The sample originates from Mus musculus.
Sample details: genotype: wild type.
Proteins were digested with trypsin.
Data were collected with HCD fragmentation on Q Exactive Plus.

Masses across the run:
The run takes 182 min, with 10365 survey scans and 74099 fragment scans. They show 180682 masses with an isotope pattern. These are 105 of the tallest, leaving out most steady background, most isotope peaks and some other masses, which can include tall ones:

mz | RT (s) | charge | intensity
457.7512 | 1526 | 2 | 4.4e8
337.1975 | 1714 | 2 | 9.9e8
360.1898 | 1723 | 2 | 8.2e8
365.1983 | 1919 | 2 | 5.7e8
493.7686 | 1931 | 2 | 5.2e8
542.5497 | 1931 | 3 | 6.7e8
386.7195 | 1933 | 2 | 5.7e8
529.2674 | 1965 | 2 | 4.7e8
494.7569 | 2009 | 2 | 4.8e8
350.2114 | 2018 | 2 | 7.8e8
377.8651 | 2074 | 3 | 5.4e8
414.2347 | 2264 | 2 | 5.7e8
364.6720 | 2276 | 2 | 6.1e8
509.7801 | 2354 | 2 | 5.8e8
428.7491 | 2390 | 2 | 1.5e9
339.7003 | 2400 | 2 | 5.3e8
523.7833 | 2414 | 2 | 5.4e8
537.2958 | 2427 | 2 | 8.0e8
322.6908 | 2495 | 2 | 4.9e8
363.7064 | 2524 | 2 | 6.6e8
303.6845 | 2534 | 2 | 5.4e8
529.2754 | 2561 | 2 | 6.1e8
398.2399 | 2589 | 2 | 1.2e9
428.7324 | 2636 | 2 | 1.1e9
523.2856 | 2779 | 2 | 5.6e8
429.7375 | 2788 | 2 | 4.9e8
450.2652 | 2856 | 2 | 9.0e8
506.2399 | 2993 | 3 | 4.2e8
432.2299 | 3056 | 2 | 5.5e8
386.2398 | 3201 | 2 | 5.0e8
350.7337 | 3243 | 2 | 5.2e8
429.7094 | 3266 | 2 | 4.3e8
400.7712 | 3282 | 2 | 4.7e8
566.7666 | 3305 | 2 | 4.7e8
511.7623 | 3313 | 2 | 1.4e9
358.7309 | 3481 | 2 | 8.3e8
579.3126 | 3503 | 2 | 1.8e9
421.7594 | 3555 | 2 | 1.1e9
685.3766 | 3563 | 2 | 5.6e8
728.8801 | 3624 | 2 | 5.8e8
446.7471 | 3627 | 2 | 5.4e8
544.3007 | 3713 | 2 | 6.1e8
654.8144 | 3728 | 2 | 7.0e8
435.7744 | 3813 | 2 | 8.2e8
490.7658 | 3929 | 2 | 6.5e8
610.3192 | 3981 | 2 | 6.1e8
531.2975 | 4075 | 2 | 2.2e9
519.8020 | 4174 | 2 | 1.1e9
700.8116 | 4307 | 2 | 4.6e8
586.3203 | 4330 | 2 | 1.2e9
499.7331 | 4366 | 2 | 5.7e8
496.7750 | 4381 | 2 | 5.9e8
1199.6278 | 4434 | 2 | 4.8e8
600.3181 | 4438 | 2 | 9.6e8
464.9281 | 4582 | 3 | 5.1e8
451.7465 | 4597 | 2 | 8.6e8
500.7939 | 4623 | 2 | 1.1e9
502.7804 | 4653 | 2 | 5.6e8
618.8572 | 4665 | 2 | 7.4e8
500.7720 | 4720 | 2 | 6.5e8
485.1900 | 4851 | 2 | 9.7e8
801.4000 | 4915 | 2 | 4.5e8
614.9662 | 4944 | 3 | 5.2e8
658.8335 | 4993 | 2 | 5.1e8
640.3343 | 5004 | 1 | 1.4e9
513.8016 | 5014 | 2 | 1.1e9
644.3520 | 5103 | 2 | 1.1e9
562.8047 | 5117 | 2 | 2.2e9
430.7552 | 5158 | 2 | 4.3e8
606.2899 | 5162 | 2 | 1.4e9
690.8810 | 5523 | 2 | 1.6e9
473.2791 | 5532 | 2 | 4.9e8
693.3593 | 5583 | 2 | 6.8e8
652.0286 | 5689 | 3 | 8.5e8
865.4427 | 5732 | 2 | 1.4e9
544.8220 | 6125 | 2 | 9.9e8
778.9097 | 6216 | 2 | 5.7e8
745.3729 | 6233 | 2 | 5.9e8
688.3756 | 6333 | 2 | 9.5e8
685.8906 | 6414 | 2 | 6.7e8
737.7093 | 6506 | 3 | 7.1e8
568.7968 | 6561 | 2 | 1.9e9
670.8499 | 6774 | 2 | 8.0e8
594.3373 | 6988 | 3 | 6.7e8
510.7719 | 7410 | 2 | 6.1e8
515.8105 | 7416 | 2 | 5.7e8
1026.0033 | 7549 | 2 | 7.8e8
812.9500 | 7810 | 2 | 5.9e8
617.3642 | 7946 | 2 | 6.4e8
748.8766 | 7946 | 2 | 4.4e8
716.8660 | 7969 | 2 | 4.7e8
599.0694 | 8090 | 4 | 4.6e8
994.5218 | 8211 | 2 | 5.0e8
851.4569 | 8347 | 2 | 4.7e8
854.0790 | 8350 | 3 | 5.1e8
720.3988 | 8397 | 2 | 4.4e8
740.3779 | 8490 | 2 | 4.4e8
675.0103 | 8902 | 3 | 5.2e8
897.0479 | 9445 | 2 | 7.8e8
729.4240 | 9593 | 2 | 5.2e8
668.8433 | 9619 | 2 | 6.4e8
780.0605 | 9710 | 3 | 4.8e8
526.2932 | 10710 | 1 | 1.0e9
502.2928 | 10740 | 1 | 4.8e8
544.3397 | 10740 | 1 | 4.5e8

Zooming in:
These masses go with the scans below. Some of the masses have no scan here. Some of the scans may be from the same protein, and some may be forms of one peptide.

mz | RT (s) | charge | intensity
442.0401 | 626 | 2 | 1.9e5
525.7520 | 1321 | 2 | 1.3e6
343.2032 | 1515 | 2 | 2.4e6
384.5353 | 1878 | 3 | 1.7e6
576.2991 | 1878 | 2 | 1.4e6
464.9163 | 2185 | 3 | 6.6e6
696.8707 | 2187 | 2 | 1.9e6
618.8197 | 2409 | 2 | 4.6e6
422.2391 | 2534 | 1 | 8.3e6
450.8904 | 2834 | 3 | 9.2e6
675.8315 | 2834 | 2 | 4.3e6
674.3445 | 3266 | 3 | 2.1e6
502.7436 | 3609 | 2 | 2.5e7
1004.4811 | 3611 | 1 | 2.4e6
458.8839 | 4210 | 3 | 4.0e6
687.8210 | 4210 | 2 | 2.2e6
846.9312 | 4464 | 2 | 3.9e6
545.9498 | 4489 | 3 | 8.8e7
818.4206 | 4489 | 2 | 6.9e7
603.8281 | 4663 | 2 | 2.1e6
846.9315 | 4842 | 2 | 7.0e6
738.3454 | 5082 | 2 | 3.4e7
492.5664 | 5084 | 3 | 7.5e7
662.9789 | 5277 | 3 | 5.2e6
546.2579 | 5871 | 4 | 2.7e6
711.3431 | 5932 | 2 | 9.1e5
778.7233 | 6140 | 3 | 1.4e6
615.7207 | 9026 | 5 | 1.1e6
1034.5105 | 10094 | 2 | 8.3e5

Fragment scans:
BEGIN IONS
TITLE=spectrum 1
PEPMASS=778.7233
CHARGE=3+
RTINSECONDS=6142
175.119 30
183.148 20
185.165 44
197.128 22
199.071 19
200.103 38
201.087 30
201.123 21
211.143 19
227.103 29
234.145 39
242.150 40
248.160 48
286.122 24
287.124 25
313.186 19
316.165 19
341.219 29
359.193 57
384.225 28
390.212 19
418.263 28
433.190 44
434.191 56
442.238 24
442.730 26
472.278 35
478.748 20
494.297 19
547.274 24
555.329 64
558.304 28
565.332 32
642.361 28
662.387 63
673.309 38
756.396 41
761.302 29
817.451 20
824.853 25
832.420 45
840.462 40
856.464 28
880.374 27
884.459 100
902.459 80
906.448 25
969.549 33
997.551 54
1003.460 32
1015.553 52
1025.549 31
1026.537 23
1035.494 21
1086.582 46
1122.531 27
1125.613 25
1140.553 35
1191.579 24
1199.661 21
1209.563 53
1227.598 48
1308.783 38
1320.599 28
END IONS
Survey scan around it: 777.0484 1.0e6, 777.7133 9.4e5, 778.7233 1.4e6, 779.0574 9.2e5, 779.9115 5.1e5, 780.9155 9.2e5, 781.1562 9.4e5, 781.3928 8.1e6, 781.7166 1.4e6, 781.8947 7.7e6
Assigned peaks:
mz,ion
234.145,y2 +SK
494.297,y4 +FI
565.332,y5 +A
662.387,y6 +P
906.448,y8 +DE
1035.494,y9 +E
1122.531,y10 +S
1209.563,y11 +S
442.238,b4
555.329,b5 +L
642.361,b6 +S
756.396,b7 +N
884.459,b8 +Q
442.730,b8^2+
997.551,b9 +L
1125.613,b10 +Q
1320.599,y12-17
856.464,a8
969.549,a9
316.165,PAF internal
Best hit: RN(deam)GLLSNQLQSSEDEPAFISK (prob. 0.95)
Protein: A-type voltage-gated potassium channel KCND2 (Kcnd2, Q9Z0V2)

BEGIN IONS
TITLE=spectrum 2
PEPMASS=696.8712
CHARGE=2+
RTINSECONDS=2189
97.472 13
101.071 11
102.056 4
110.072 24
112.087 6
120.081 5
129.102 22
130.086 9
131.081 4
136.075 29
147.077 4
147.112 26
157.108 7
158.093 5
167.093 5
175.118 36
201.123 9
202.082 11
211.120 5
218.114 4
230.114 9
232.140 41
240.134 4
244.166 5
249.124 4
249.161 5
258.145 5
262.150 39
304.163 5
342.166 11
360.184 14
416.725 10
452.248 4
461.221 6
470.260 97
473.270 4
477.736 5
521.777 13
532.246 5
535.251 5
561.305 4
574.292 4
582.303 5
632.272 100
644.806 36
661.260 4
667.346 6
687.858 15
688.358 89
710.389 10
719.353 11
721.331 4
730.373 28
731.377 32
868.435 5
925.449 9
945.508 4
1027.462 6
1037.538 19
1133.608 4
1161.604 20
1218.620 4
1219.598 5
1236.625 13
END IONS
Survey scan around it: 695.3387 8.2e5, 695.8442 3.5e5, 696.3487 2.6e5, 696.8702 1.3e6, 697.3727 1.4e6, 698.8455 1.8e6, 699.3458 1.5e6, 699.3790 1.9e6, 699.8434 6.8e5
Assigned peaks:
mz,ion
175.118,y1 +R
232.140,y2 +G
561.305,y5 +ISE
1037.538,y9
1236.625,y11 +AQ
582.303,b5
719.353,b6 +H
360.184,b6^2+
416.725,b7^2+ +I
945.508,b8 +I
473.270,b8^2+
1161.604,b10 +SE
1218.620,b11 +G
157.108,y1-18
158.093,y1-17
574.292,y10-18^2+
1219.598,y11-17
211.120,b2-17
1133.608,a10
687.858,precursor-18^2+
688.358,precursor-17^2+
101.071,immonium Q
102.056,immonium E
110.072,immonium H
112.087,immonium R-17
Best hit: RAQPEHIISEGR (prob. 0.99)
Protein: 3-mercaptopyruvate sulfurtransferase (Mpst, Q99J99)

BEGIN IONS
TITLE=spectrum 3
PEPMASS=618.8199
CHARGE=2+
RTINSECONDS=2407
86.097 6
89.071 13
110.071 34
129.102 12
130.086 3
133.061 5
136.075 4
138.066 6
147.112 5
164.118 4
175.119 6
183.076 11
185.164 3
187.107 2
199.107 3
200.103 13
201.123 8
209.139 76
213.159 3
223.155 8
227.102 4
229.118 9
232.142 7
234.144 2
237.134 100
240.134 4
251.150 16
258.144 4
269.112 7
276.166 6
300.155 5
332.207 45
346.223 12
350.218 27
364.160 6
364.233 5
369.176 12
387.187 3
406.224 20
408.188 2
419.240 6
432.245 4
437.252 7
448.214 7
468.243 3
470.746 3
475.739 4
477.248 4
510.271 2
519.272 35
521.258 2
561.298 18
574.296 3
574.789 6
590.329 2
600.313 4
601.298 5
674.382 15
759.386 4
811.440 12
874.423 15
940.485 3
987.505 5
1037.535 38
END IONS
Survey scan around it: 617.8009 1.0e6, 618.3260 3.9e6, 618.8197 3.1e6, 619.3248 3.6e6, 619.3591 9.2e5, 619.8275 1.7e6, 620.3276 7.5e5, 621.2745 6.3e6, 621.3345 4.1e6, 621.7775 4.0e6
Relative to scan 2, the neutral mass is about 156.10 Da lighter. Shared peaks include scan 2's y1, y2, y5 and y9.
Assigned peaks:
mz,ion
175.119,y1 +R
232.142,y2 +G
448.214,y4 +SE
561.298,y5 +I
674.382,y6 +I
811.440,y7 +H
406.224,y7^2+
940.485,y8 +E
470.746,y8^2+
1037.535,y9 +P
519.272,y9^2+
200.103,b2 +AQ
510.271,y9-18^2+
574.296,y10-18^2+
574.789,y10-17^2+
183.076,b2-17
408.188,b4-18
364.160,PEH internal
387.187,ISEG internal
477.248,PEHI internal
590.329,PEHII internal
86.097,immonium L/I
110.071,immonium H
Best hit: AQPEHIISEGR (prob. 0.99)
Protein: 3-mercaptopyruvate sulfurtransferase (Mpst, Q99J99)
Probable co-eluting peptide: HLIPAANTGESK/2 at m/z 619.33, with y1 147.112, y2 234.144, b2 251.150, b3 364.233, y5 521.258, y9 874.423, y10 987.505

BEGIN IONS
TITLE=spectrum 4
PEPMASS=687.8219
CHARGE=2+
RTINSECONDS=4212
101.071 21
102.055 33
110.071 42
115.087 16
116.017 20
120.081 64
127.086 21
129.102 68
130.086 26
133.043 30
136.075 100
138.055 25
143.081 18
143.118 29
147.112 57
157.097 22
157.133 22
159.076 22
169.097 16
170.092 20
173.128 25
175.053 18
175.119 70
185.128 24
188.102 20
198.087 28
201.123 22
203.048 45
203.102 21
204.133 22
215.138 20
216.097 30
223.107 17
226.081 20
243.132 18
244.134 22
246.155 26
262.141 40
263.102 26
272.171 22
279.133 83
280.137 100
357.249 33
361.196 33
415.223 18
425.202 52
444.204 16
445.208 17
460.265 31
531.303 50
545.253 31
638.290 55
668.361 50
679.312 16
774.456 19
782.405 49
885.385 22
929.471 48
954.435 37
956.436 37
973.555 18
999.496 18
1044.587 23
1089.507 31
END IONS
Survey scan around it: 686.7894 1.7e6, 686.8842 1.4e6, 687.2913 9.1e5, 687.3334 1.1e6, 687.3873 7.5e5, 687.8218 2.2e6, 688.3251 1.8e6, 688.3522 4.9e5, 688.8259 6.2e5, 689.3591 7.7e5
Assigned peaks:
mz,ion
175.119,y1 +R
361.196,y2 +W
460.265,y3 +V
531.303,y4 +A
668.361,y5 +H
782.405,y6 +N
929.471,y7 +F
1089.507,y8 +C(cam)
545.253,y8^2+
638.290,y10^2+ +GE
157.097,b2 +VG
129.102,a2
679.312,precursor-17^2+
102.055,immonium E
110.071,immonium H
120.081,immonium F
133.043,immonium C(cam)
Best hit: VGEC(cam)FNHAVWR (prob. 0.99)
Protein: Phosphatidylinositol-3-phosphatase SAC1 (Sacm1l, Q9EP69)

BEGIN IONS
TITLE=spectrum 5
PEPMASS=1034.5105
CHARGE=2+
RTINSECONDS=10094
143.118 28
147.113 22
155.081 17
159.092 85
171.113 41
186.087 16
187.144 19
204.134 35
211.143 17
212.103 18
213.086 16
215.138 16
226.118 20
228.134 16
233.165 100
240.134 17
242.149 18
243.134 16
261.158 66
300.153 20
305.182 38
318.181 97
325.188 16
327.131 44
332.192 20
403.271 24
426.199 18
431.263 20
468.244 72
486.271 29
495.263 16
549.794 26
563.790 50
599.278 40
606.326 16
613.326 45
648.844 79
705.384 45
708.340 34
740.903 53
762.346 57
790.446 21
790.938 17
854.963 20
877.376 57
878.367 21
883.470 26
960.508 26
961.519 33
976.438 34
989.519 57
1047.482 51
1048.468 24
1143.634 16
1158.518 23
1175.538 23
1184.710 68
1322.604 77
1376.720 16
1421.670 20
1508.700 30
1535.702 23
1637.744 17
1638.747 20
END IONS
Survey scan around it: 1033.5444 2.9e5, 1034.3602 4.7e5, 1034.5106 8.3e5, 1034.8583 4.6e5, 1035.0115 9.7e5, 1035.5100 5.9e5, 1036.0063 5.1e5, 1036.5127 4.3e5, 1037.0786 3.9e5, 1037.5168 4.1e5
Assigned peaks:
mz,ion
147.113,y1 +K
204.134,y2 +G
305.182,y3 +T
468.244,y4 +Y
599.278,y5 +M
762.346,y6 +Y
877.376,y7 +D
976.438,y8 +V
1047.482,y9 +A
1175.538,y10 +Q
1322.604,y11 +F
1421.670,y12 +V
1508.700,y13 +S
1637.744,y14 +E
261.158,b2 +FI
318.181,b3 +G
431.263,b4 +L
1158.518,y10-17
233.165,a2
403.271,a4
143.118,IG-28 internal
171.113,IG internal
215.138,LE-28 internal
243.134,LE internal
300.153,GLE internal
1638.747,y14 isotope
Best hit: FIGLESVFQAVDYMYTGK (prob. 0.99)
Protein: Prostaglandin reductase-3 (Ptgr3, Q8BGC4)

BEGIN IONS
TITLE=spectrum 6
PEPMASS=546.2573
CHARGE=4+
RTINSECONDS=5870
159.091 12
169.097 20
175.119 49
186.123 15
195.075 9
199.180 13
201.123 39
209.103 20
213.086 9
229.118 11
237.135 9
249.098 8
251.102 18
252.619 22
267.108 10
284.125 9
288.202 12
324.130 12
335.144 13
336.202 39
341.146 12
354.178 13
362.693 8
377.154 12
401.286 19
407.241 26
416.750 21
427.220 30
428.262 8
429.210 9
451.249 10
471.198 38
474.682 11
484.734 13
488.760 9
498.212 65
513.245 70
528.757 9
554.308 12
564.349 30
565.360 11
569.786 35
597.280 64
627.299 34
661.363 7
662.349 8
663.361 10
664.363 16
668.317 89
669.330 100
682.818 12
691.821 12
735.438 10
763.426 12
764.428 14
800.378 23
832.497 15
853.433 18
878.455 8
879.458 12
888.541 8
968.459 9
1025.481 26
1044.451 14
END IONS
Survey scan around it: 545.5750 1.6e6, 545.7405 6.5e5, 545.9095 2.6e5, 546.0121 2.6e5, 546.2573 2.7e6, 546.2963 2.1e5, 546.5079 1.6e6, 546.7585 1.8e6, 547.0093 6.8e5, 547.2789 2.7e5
Assigned peaks:
mz,ion
175.119,y1 +R
498.212,y3 +YC(cam)
597.280,y4 +V
668.317,y5 +A
853.433,y6 +K(cam)
427.220,y6^2+
968.459,y7 +D
484.734,y7^2+
1025.481,y8 +G
513.245,y8^2+
569.786,y9^2+ +L
627.299,y10^2+ +D
691.821,y11^2+ +E
336.202,b3 +VVH
407.241,b4 +A
554.308,b5 +F
669.330,b6 +D
800.378,b7 +M
1044.451,b9 +ED
682.818,y11-18^2+
201.123,DL-28 internal
209.103,HA internal
229.118,DL internal
237.135,VH internal
429.210,GDK(cam)A internal
471.198,HAFD internal
Best hit: VVHAFDMEDLGDK(cam)AVYC(cam)R (prob. 0.90)
Protein: CDGSH iron-sulfur domain-containing protein 1 (Cisd1, Q91WS0)

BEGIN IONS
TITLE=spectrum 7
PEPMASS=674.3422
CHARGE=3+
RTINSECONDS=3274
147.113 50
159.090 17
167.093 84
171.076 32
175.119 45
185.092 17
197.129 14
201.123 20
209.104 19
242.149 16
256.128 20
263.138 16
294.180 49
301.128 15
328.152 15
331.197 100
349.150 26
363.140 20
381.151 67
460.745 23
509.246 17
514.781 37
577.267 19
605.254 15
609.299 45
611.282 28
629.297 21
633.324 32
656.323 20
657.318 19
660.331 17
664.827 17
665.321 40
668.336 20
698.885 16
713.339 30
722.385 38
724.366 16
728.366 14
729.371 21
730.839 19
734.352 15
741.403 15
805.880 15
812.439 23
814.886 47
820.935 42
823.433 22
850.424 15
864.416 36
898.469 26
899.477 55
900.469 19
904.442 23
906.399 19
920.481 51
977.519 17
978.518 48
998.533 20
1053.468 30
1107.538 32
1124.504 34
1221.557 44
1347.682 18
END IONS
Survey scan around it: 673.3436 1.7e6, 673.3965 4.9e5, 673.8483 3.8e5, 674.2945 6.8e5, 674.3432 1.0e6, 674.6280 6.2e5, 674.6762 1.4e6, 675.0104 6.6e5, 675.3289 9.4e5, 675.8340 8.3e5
Assigned peaks:
mz,ion
147.113,y1 +K
294.180,y2 +F
197.129,y3^2+ +V
820.935,y15^2+
381.151,b3 +EGH(cam)
577.267,b5 +PV
730.839,b13^2+
814.886,b15^2+ +PA
864.416,b16^2+ +V
363.140,b3-18
657.318,b12-18^2+
805.880,b15-18^2+
668.336,precursor-18^3+
Best hit: EGH(cam)PVTSEPSRPEPAVFK (prob. 0.20) / (cam)-EGHPVTSEPSRPEPAVFK (prob. 0.15)
Localization is not certain.
Protein: Thiosulfate sulfurtransferase (Tst, P52196), if the peptide is right

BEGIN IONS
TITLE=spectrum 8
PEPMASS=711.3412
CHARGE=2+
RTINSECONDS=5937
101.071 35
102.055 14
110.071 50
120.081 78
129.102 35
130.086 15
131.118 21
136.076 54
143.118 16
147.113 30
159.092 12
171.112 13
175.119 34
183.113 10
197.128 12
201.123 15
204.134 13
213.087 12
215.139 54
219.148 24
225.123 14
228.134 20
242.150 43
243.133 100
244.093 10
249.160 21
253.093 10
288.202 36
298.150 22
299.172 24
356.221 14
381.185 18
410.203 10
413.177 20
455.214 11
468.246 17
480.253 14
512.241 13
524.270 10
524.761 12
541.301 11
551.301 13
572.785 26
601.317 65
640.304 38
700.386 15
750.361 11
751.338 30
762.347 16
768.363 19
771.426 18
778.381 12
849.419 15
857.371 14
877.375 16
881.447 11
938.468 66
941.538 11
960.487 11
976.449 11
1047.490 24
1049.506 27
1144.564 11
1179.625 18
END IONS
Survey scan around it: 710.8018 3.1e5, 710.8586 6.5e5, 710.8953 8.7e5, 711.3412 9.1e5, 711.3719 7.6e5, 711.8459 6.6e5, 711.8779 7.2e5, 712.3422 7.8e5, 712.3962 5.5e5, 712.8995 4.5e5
Relative to scan 5, this peptide measures about 646.34 Da lighter. Shared peaks include scan 5's y1, y2, y4, y6, y7, y8 and y9.
Assigned peaks:
mz,ion
147.113,y1 +K
204.134,y2 +G
468.246,y4 +YT
762.347,y6 +YM
877.375,y7 +D
976.449,y8 +V
1047.490,y9 +A
129.102,y1-18
130.086,y1-17
219.148,a2
101.071,immonium Q
120.081,immonium F
136.076,immonium Y
Best hit: VFQAVDYMYTGK (prob. 0.95)
Protein: Prostaglandin reductase-3 (Ptgr3, Q8BGC4)

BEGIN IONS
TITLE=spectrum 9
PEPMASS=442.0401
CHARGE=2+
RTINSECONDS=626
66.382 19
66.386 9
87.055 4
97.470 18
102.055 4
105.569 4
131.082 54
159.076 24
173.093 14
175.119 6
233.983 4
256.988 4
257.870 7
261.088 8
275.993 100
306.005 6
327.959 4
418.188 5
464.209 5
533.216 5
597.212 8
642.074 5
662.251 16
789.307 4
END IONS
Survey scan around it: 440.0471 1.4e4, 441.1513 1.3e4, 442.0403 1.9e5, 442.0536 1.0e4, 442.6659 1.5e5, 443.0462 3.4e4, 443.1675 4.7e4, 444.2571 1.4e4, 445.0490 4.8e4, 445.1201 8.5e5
Assigned peaks: nothing assigned
Best hit: none found

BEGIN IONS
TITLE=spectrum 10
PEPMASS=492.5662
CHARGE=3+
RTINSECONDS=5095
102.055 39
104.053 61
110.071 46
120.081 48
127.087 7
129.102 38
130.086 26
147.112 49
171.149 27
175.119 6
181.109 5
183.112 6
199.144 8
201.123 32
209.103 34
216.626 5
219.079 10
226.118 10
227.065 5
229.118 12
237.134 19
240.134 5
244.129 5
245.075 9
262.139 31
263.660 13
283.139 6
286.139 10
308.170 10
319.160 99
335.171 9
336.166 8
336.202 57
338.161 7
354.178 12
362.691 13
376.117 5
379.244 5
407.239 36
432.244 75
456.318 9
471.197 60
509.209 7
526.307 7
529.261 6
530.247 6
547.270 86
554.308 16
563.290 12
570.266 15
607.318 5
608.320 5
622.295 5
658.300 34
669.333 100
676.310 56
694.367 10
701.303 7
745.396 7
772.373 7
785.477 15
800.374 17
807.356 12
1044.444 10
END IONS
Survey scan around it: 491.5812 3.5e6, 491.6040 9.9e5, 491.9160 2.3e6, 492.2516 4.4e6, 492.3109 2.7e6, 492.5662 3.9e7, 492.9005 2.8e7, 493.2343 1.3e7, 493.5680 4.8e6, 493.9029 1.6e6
Against scan 6, this peptide measures about 706.32 Da lighter. The peaks in common include scan 6's b3, b4, b5, b6, b7 and b9. Shifted by that mass, divided by the ion's charge: that scan's y6 to 147.112 (y1 here), y7 to 262.139 (y2 here), y8 to 319.160 (y3 here), y9^2+ to 216.626 (y4^2+ here).
Assigned peaks:
mz,ion
147.112,y1 +K
262.139,y2 +D
319.160,y3 +G
432.244,y4 +L
216.626,y4^2+
547.270,y5 +D
676.310,y6 +E
807.356,y7 +M
199.144,b2 +VV
336.202,b3 +H
407.239,b4 +A
554.308,b5 +F
669.333,b6 +D
335.171,b6^2+
800.374,b7 +M
1044.444,b9 +ED
129.102,y1-18
130.086,y1-17
244.129,y2-18
529.261,y5-18
530.247,y5-17
658.300,y6-18
570.266,b10-18^2+
171.149,a2
379.244,a4
181.109,HA-28 internal
201.123,DL-28 internal
209.103,HA internal
227.065,ED-18 internal
229.118,DL internal
237.134,VH internal
245.075,ED internal
286.139,DLG internal
308.170,VHA internal
376.117,DME internal
471.197,HAFD internal
102.055,immonium E
104.053,immonium M
110.071,immonium H
120.081,immonium F
Best hit: VVHAFDMEDLGDK (prob. 0.99)
Protein: CDGSH iron-sulfur domain-containing protein 1 (Cisd1, Q91WS0)

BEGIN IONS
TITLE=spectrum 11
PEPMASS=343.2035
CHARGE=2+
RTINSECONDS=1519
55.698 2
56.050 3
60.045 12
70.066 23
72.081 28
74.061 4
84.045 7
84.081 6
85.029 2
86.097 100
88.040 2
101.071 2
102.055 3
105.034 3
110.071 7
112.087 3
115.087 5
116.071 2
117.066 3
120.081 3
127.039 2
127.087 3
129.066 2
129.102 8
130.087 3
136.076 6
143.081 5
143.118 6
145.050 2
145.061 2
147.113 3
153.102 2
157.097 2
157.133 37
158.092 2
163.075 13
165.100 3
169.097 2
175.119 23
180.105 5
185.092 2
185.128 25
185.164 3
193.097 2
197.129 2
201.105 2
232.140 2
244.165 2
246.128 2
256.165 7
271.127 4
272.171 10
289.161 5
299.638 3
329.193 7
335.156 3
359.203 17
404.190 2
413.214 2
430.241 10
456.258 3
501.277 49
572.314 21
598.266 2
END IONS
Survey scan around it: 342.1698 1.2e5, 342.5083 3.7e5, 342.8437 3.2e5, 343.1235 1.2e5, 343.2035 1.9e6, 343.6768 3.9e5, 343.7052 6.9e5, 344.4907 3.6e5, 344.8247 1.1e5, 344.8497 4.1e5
Assigned peaks:
mz,ion
175.119,y1 +R
359.203,y3 +PS
430.241,y4 +A
501.277,y5 +A
572.314,y6 +A
185.128,b2 +LA
256.165,b3 +A
158.092,y1-17
413.214,y4-17
157.133,a2
115.087,AA-28 internal
143.081,AA internal
157.097,PS-28 internal
169.097,AP internal
185.092,PS internal
60.045,immonium S
70.066,immonium P
86.097,immonium L/I
112.087,immonium R-17
Best hit: LAAAPSR (prob. 0.99)
Protein: A-type voltage-gated potassium channel KCND2 (Kcnd2, Q9Z0V2)

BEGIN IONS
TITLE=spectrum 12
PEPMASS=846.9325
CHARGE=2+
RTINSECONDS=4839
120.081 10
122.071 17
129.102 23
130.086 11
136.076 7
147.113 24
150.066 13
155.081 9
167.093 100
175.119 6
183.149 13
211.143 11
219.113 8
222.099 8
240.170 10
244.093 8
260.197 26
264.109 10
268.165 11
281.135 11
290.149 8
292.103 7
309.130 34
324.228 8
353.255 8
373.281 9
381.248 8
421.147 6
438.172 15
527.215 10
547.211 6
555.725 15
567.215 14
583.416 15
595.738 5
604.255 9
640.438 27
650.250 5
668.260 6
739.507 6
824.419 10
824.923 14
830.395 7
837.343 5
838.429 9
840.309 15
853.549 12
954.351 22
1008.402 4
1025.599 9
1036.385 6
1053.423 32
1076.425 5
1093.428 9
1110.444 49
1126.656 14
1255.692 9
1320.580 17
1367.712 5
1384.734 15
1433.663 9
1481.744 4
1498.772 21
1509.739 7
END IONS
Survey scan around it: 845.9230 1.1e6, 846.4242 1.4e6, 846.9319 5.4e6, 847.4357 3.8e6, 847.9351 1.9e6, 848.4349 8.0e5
Assigned peaks:
mz,ion
147.113,y1 +K
260.197,y2 +I
373.281,y3 +I
583.416,y5 +PL
640.438,y6 +G
739.507,y7 +V
853.549,y8 +N
1025.599,y10 +GD
1126.656,y11 +T
1255.692,y12 +E
1384.734,y13 +E
1498.772,y14 +N
309.130,b2 +H(cam)N
438.172,b3 +E
567.215,b4 +E
668.260,b5 +T
840.309,b7 +GD
954.351,b8 +N
1053.423,b9 +V
527.215,b9^2+
1110.444,b10 +G
555.725,b10^2+
604.255,b11^2+ +P
1320.580,b12 +L
1433.663,b13 +I
129.102,y1-18
130.086,y1-17
1367.712,y13-17
1481.744,y14-17
292.103,b2-17
421.147,b3-17
650.250,b5-18
547.211,b10-17^2+
595.738,b11-17^2+
167.093,a1
281.135,a2
155.081,GP internal
183.149,PL-28 internal
211.143,PL internal
244.093,NE internal
268.165,GPL internal
324.228,PLI internal
381.248,GPLI internal
Best hit: H(cam)NEETGDNVGPLIIK (prob. 0.70) / (cam)-HNEETGDNVGPLIIK (prob. 0.20)
Localization is not certain.
Protein: CDGSH iron-sulfur domain-containing protein 1 (Cisd1, Q91WS0)

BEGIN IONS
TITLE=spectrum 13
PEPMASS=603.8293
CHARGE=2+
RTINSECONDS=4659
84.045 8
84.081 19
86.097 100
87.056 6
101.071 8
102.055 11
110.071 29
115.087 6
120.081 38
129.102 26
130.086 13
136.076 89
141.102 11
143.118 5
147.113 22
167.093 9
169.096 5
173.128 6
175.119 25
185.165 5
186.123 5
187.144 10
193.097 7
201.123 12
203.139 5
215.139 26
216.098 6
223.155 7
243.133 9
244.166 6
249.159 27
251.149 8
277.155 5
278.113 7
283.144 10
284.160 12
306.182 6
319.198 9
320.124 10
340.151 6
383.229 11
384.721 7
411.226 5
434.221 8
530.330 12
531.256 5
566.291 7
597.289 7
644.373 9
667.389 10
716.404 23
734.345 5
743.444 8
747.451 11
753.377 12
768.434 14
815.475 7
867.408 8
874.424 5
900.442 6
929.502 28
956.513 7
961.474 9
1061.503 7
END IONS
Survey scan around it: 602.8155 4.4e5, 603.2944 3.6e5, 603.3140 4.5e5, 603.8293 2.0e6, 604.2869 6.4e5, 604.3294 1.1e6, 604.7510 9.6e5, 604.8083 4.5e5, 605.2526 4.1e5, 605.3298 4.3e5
Assigned peaks:
mz,ion
147.113,y1 +K
530.330,y5
667.389,y6 +H
768.434,y7 +T
384.721,y7^2+
340.151,b3 +(pyro)-QDL
734.345,b7
961.474,b9 +IN
129.102,y1-18
130.086,y1-17
84.045,a1
84.081,immonium K-17
86.097,immonium L/I
87.056,immonium N
101.071,immonium Q
110.071,immonium H
Best hit: (pyro)-QDLVTHGINVK (prob. 0.99)
Protein: Probable cysteine--tRNA ligase, mitochondrial (Cars2, Q8BYM8)
Probable co-eluting peptide: AAYFGVYDTAK/2 at m/z 603.30, with y3 319.198, y4 434.221, y5 597.289, y7 753.377, y8 900.442

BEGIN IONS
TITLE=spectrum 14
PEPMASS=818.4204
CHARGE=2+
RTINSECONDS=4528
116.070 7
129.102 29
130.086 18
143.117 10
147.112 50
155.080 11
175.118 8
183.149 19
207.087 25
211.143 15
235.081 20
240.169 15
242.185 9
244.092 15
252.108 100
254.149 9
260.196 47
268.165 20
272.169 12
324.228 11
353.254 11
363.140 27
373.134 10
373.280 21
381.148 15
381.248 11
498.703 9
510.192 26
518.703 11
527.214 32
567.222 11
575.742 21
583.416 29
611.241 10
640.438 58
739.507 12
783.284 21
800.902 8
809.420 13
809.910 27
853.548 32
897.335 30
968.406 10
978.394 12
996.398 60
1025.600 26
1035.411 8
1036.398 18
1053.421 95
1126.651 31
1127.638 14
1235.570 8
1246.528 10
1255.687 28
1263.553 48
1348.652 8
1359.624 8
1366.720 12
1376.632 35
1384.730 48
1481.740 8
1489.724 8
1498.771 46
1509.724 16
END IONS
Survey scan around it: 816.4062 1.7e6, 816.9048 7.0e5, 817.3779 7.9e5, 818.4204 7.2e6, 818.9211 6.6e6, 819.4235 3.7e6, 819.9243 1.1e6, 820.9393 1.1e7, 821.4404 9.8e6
Assigned peaks:
mz,ion
147.112,y1 +K
260.196,y2 +I
373.280,y3 +I
583.416,y5 +PL
640.438,y6 +G
739.507,y7 +V
853.548,y8 +N
1025.600,y10 +GD
1126.651,y11 +T
1255.687,y12 +E
1384.730,y13 +E
1498.771,y14 +N
252.108,b2 +HN
381.148,b3 +E
510.192,b4 +E
611.241,b5 +T
783.284,b7 +GD
897.335,b8 +N
996.398,b9 +V
498.703,b9^2+
1053.421,b10 +G
527.214,b10^2+
575.742,b11^2+ +P
1263.553,b12 +L
1376.632,b13 +I
1489.724,b14 +I
129.102,y1-18
130.086,y1-17
242.185,y2-18
1366.720,y13-18
1481.740,y14-17
235.081,b2-17
363.140,b3-18
978.394,b9-18
1035.411,b10-18
1036.398,b10-17
518.703,b10-17^2+
567.222,b11-17^2+
1246.528,b12-17
1359.624,b13-17
968.406,a9
1235.570,a12
1348.652,a13
809.420,precursor-18^2+
809.910,precursor-17^2+
155.080,GP internal
183.149,PL-28 internal
211.143,PL internal
244.092,NE internal
254.149,VGP internal
268.165,GPL internal
324.228,PLI internal
373.134,NEE internal
381.248,GPLI internal
Best hit: HNEETGDNVGPLIIK (prob. 0.99)
Protein: CDGSH iron-sulfur domain-containing protein 1 (Cisd1, Q91WS0)

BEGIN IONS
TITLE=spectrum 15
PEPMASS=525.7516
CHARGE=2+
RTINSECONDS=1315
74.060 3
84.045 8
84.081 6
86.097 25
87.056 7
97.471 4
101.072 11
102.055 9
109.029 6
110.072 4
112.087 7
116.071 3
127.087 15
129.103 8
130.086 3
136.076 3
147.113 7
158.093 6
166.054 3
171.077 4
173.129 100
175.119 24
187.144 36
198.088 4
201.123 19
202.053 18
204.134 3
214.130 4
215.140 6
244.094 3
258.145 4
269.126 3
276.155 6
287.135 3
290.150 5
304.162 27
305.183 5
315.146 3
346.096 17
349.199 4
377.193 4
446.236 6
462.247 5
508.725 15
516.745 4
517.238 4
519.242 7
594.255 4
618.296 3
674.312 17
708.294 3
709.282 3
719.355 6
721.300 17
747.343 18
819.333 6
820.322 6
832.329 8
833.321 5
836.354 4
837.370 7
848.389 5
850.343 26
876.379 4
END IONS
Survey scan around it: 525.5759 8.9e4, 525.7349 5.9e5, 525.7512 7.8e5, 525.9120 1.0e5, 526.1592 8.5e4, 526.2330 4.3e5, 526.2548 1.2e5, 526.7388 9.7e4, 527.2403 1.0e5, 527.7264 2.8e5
Assigned peaks:
mz,ion
175.119,y1 +R
304.162,y2 +E
674.312,y6
837.370,y7 +Y
214.130,b1 +(cam)-R
377.193,b2 +Y
618.296,b5 +PSG
747.343,b6 +E
876.379,b7 +E
158.093,y1-17
287.135,y2-17
349.199,a2
848.389,a7
516.745,precursor-18^2+
517.238,precursor-17^2+
84.045,immonium E-18
102.055,immonium E
112.087,immonium R-17
136.076,immonium Y
Best hit: (cam)-RYPSGEER (prob. 0.80)
Protein: NADH dehydrogenase [ubiquinone] iron-sulfur protein 8, mitochondrial (Ndufs8, Q8K3J1), if the peptide is right

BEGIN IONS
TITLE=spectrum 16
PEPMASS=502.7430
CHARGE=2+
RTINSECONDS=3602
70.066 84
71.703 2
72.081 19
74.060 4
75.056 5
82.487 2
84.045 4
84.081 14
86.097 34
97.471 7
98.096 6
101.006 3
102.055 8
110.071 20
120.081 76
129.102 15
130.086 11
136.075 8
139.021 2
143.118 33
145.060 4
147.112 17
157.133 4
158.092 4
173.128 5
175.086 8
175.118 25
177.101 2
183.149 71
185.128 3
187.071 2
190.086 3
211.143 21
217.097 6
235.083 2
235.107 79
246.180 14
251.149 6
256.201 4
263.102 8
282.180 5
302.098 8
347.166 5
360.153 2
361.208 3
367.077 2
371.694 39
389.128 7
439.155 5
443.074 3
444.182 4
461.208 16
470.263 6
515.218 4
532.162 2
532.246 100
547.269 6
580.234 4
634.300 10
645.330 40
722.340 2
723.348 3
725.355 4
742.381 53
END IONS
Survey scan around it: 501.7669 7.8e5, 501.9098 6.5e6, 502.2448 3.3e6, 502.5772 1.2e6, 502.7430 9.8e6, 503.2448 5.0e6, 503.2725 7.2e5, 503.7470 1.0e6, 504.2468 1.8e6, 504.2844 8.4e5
Assigned peaks:
mz,ion
175.118,y1 +R
347.166,y3 +GD
461.208,y4 +N
532.246,y5 +A
645.330,y6 +I
742.381,y7 +P
371.694,y7^2+
263.102,b2 +DF
360.153,b3 +P
158.092,y1-17
444.182,y4-17
515.218,y5-17
725.355,y7-17
235.107,a2
157.133,IA-28 internal
183.149,PI-28 internal
185.128,IA internal
211.143,PI internal
282.180,PIA internal
70.066,immonium P
86.097,immonium L/I
120.081,immonium F
Best hit: DFPIANGDR (prob. 0.99)
Protein: Carbonic anhydrase 2 (Ca2, P00920)

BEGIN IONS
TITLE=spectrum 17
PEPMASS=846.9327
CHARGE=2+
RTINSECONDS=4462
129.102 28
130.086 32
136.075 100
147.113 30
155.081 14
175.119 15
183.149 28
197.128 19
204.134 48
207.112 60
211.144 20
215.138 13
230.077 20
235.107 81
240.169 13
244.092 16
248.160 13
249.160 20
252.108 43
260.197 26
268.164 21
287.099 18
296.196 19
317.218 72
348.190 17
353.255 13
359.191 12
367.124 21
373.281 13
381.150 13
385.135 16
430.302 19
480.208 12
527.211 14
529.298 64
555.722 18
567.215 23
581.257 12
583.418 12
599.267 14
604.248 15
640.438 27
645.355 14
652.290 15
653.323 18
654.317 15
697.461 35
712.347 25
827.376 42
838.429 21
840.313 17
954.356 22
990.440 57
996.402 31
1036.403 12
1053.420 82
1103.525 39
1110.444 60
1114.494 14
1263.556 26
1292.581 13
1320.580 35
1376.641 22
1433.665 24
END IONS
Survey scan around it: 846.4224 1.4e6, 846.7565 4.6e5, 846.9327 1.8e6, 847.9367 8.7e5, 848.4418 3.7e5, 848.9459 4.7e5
Against scan 14, this peptide measures about 57.02 Da heavier. Shared peaks include that scan's b2, b3, y1, y2, y3, y5 and y6. Moved by the same mass, divided by the ion's charge: scan 14's b4 to 567.215, b7 to 840.313, b8 to 954.356, b9 to 1053.420, b9^2+ to 527.211.
Assigned peaks:
mz,ion
147.113,y1 +K
260.197,y2 +I
373.281,y3 +I
583.418,y5 +PL
640.438,y6 +G
252.108,b2 +HN
381.150,b3 +E
567.215,b4 +E(cam)
840.313,b7 +TGD
954.356,b8 +N
1053.420,b9 +V
527.211,b9^2+
1110.444,b10 +G
555.722,b10^2+
604.248,b11^2+ +P
1320.580,b12 +L
1433.665,b13 +I
129.102,y1-18
130.086,y1-17
1036.403,b9-17
1292.581,a12
268.164,GPL internal
287.099,GDN internal
Best hit: HNEE(cam)TGDNVGPLIIK (prob. 0.70)
Protein: CDGSH iron-sulfur domain-containing protein 1 (Cisd1, Q91WS0), if the peptide is right

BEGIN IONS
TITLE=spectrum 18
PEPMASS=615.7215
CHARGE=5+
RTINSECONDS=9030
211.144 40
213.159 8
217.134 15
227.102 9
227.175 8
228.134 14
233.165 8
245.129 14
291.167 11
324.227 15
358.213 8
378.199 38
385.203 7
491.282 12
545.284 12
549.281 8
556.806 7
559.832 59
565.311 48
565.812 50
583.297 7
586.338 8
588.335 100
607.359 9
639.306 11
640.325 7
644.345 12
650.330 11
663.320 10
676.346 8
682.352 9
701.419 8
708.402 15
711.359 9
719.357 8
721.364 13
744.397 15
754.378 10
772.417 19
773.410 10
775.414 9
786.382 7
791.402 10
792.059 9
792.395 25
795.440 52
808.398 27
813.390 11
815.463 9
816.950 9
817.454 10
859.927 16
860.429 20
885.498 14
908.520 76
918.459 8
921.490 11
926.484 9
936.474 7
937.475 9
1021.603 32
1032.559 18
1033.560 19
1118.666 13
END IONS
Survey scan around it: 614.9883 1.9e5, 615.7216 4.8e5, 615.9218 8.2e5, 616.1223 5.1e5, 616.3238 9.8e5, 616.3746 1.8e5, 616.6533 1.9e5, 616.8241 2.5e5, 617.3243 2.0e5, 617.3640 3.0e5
Assigned peaks:
mz,ion
291.167,y3 +SGK
378.199,y4 +S
491.282,y5 +I
588.335,y6 +P
701.419,y7 +L
815.463,y8 +N
936.474,b9
791.402,b15^2+
859.927,b16^2+ +H
711.359,b19^3+ +WLN
792.059,b21^3+ +QN
918.459,b9-18
860.429,b16^2+ isotope
Best hit: AFGHHSVSLLDGGFRHWLNQNLPISSGK (prob. 0.90)
Protein: 3-mercaptopyruvate sulfurtransferase (Mpst, Q99J99)
Probable co-eluting peptide: IPILSTFLTAR/2 at m/z 616.37, with b2 211.144, b3 324.227, y5 607.359, y6 708.402, y7 795.440, y8 908.520, y9 1021.603, y10 1118.666

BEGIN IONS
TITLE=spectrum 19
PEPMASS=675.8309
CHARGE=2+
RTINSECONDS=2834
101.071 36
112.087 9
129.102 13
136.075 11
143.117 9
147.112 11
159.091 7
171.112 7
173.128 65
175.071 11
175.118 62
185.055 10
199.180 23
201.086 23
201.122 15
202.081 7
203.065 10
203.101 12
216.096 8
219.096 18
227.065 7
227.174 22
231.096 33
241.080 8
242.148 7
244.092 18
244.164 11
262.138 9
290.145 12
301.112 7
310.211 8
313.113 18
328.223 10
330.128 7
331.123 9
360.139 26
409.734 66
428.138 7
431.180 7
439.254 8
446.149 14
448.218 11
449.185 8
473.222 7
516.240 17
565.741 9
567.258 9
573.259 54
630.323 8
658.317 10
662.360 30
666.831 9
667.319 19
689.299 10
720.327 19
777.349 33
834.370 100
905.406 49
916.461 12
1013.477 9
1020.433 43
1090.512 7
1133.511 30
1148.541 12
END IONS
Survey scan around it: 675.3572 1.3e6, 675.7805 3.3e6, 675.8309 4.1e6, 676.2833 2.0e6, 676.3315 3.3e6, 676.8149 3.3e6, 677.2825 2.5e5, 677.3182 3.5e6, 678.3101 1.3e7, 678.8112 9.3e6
Assigned peaks:
mz,ion
175.118,y1 +R
662.360,y5
409.734,y6^2+ +R
201.122,b2 +SI
689.299,b6
1013.477,b9 +PIN
916.461,y7-17
1133.511,y9-17
567.258,y9-17^2+
173.128,a2
666.831,precursor-18^2+
667.319,precursor-17^2+
112.087,immonium R-17
136.075,immonium Y
Best hit: SIGC(cam)DRPINYR (prob. 0.99)
Protein: Prostaglandin reductase-3 (Ptgr3, Q8BGC4)
Probable co-eluting peptide: DSQDAGGFGPEDR/2 at m/z 675.78, with b2 203.065, y2 290.145, b3 331.123, b4 446.149, y4 516.240, y5 573.259, y6 720.327, y7 777.349, y8 834.370, y9 905.406, y10 1020.433

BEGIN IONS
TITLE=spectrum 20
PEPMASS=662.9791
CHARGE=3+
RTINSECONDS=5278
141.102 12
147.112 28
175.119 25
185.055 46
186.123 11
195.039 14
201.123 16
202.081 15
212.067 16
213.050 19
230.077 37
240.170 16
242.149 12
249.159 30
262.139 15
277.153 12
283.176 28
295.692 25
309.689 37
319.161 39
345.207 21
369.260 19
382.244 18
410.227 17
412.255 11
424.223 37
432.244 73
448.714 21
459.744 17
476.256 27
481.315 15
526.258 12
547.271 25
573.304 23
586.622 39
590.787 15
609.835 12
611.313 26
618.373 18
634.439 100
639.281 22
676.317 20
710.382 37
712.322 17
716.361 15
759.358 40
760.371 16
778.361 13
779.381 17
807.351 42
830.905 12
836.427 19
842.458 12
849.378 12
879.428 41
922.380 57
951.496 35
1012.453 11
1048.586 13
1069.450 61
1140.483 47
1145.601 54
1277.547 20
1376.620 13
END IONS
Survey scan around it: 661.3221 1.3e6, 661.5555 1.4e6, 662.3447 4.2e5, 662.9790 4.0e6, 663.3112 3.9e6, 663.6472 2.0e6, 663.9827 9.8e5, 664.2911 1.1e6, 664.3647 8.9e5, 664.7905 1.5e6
Relative to scan 10, this peptide measures about 511.24 Da heavier. The peaks in common include scan 10's y1, y2, y3, y4, y5, y6 and y7. Shifted by that mass, divided by the ion's charge: scan 10's b2 to 710.382 (b6 here), b6^2+ to 590.787 (b10^2+ here).
Assigned peaks:
mz,ion
147.112,y1 +K
262.139,y2 +D
319.161,y3 +G
432.244,y4 +L
547.271,y5 +D
676.317,y6 +E
807.351,y7 +M
922.380,y8 +D
1069.450,y9 +F
1140.483,y10 +A
1277.547,y11 +H
639.281,y11^2+
1376.620,y12 +V
830.905,y14^2+ +K(cam)V
879.428,y15^2+ +P
586.622,y15^3+
230.077,b2 +DN
611.313,b5 +PK(cam)V
710.382,b6 +V
424.223,b7^2+ +H
459.744,b8^2+ +A
590.787,b10^2+ +FD
212.067,b2-18
213.050,b2-17
712.322,b12-17^2+
202.081,a2
283.176,PK(cam) internal
382.244,PK(cam)V internal
481.315,PK(cam)VV internal
618.373,PK(cam)VVH internal
Best hit: DNPK(cam)VVHAFDMEDLGDK (prob. 0.75)
Protein: CDGSH iron-sulfur domain-containing protein 1 (Cisd1, Q91WS0), if the peptide is right

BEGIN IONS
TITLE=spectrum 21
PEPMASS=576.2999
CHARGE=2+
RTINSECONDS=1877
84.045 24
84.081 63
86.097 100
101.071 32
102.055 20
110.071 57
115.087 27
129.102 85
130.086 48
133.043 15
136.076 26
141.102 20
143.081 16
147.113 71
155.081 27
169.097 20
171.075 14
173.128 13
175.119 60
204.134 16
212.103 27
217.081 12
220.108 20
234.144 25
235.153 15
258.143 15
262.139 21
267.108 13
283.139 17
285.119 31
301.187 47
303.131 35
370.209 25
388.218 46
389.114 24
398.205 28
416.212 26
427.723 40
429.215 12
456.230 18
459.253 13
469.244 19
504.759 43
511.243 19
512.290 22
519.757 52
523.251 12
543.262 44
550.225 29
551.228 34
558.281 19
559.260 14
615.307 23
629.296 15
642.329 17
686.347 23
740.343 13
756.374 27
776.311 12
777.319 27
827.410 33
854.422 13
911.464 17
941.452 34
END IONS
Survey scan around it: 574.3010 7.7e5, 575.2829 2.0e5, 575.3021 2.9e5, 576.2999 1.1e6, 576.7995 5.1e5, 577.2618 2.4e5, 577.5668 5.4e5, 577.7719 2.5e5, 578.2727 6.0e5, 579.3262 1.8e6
Assigned peaks:
mz,ion
175.119,y1 +R
456.230,y4 +GSH
543.262,y5 +S
642.329,y6 +V
756.374,y7 +N
827.410,y8 +A
941.452,y9 +N
519.757,y10^2+ +P
511.243,y10-17^2+
283.139,PNA internal
86.097,immonium L/I
110.071,immonium H
Best hit: IPNANVSGSHR (prob. 0.99)
Protein: A-type voltage-gated potassium channel KCND2 (Kcnd2, Q9Z0V2)

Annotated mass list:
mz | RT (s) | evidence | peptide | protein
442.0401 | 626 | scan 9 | no label | -
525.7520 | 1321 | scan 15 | (cam)-RYPSGEER (uncertain) | Ndufs8, if the peptide is right
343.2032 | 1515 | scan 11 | LAAAPSR | Kcnd2
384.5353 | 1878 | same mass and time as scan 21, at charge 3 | IPNANVSGSHR | Kcnd2
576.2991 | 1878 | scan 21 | IPNANVSGSHR | Kcnd2
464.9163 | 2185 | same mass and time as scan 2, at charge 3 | RAQPEHIISEGR | Mpst
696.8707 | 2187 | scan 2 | RAQPEHIISEGR | Mpst
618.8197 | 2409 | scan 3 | AQPEHIISEGR | Mpst
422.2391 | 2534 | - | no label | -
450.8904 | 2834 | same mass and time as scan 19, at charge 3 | SIGC(cam)DRPINYR | Ptgr3
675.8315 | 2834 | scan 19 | SIGC(cam)DRPINYR | Ptgr3
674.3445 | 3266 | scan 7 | EGH(cam)PVTSEPSRPEPAVFK (only a guess) | Tst, if the peptide is right
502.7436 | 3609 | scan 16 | DFPIANGDR | Ca2
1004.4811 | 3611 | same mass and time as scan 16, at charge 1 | DFPIANGDR | Ca2
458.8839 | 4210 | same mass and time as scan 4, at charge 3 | VGEC(cam)FNHAVWR | Sacm1l
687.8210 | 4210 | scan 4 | VGEC(cam)FNHAVWR | Sacm1l
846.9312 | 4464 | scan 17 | HNEE(cam)TGDNVGPLIIK (uncertain) | Cisd1, if the peptide is right
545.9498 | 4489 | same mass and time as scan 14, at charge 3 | HNEETGDNVGPLIIK | Cisd1
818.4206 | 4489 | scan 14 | HNEETGDNVGPLIIK | Cisd1
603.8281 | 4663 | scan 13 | (pyro)-QDLVTHGINVK | Cars2
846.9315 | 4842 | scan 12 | H(cam)NEETGDNVGPLIIK (site uncertain) | Cisd1
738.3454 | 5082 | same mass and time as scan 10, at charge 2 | VVHAFDMEDLGDK | Cisd1
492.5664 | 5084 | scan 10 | VVHAFDMEDLGDK | Cisd1
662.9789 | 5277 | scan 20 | DNPK(cam)VVHAFDMEDLGDK (uncertain) | Cisd1, if the peptide is right
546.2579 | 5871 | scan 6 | VVHAFDMEDLGDK(cam)AVYC(cam)R | Cisd1
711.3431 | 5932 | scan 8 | VFQAVDYMYTGK | Ptgr3
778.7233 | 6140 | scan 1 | RN(deam)GLLSNQLQSSEDEPAFISK | Kcnd2
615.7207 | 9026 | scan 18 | AFGHHSVSLLDGGFRHWLNQNLPISSGK | Mpst
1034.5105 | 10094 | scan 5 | FIGLESVFQAVDYMYTGK | Ptgr3

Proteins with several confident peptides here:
- Scans 1, 11 and 21: 3 peptides of A-type voltage-gated potassium channel KCND2 (Kcnd2, Q9Z0V2). These scans cover residues 248-254, 449-469 and 540-550 of its 630 residues.
- Scans 2, 3 and 18: 3 peptides of 3-mercaptopyruvate sulfurtransferase (Mpst, Q99J99). These scans cover residues 119-146 and 282-293 of its 297 residues.
- Scans 5, 8 and 19: 3 peptides of Prostaglandin reductase-3 (Ptgr3, Q8BGC4). These scans cover residues 215-225 and 343-360 of its 377 residues.
- Scans 6, 10, 12 and 14: 3 peptides of CDGSH iron-sulfur domain-containing protein 1 (Cisd1, Q91WS0). These scans cover residues 56-73 and 90-104 of its 108 residues. Scans 17 and 20 may belong here too.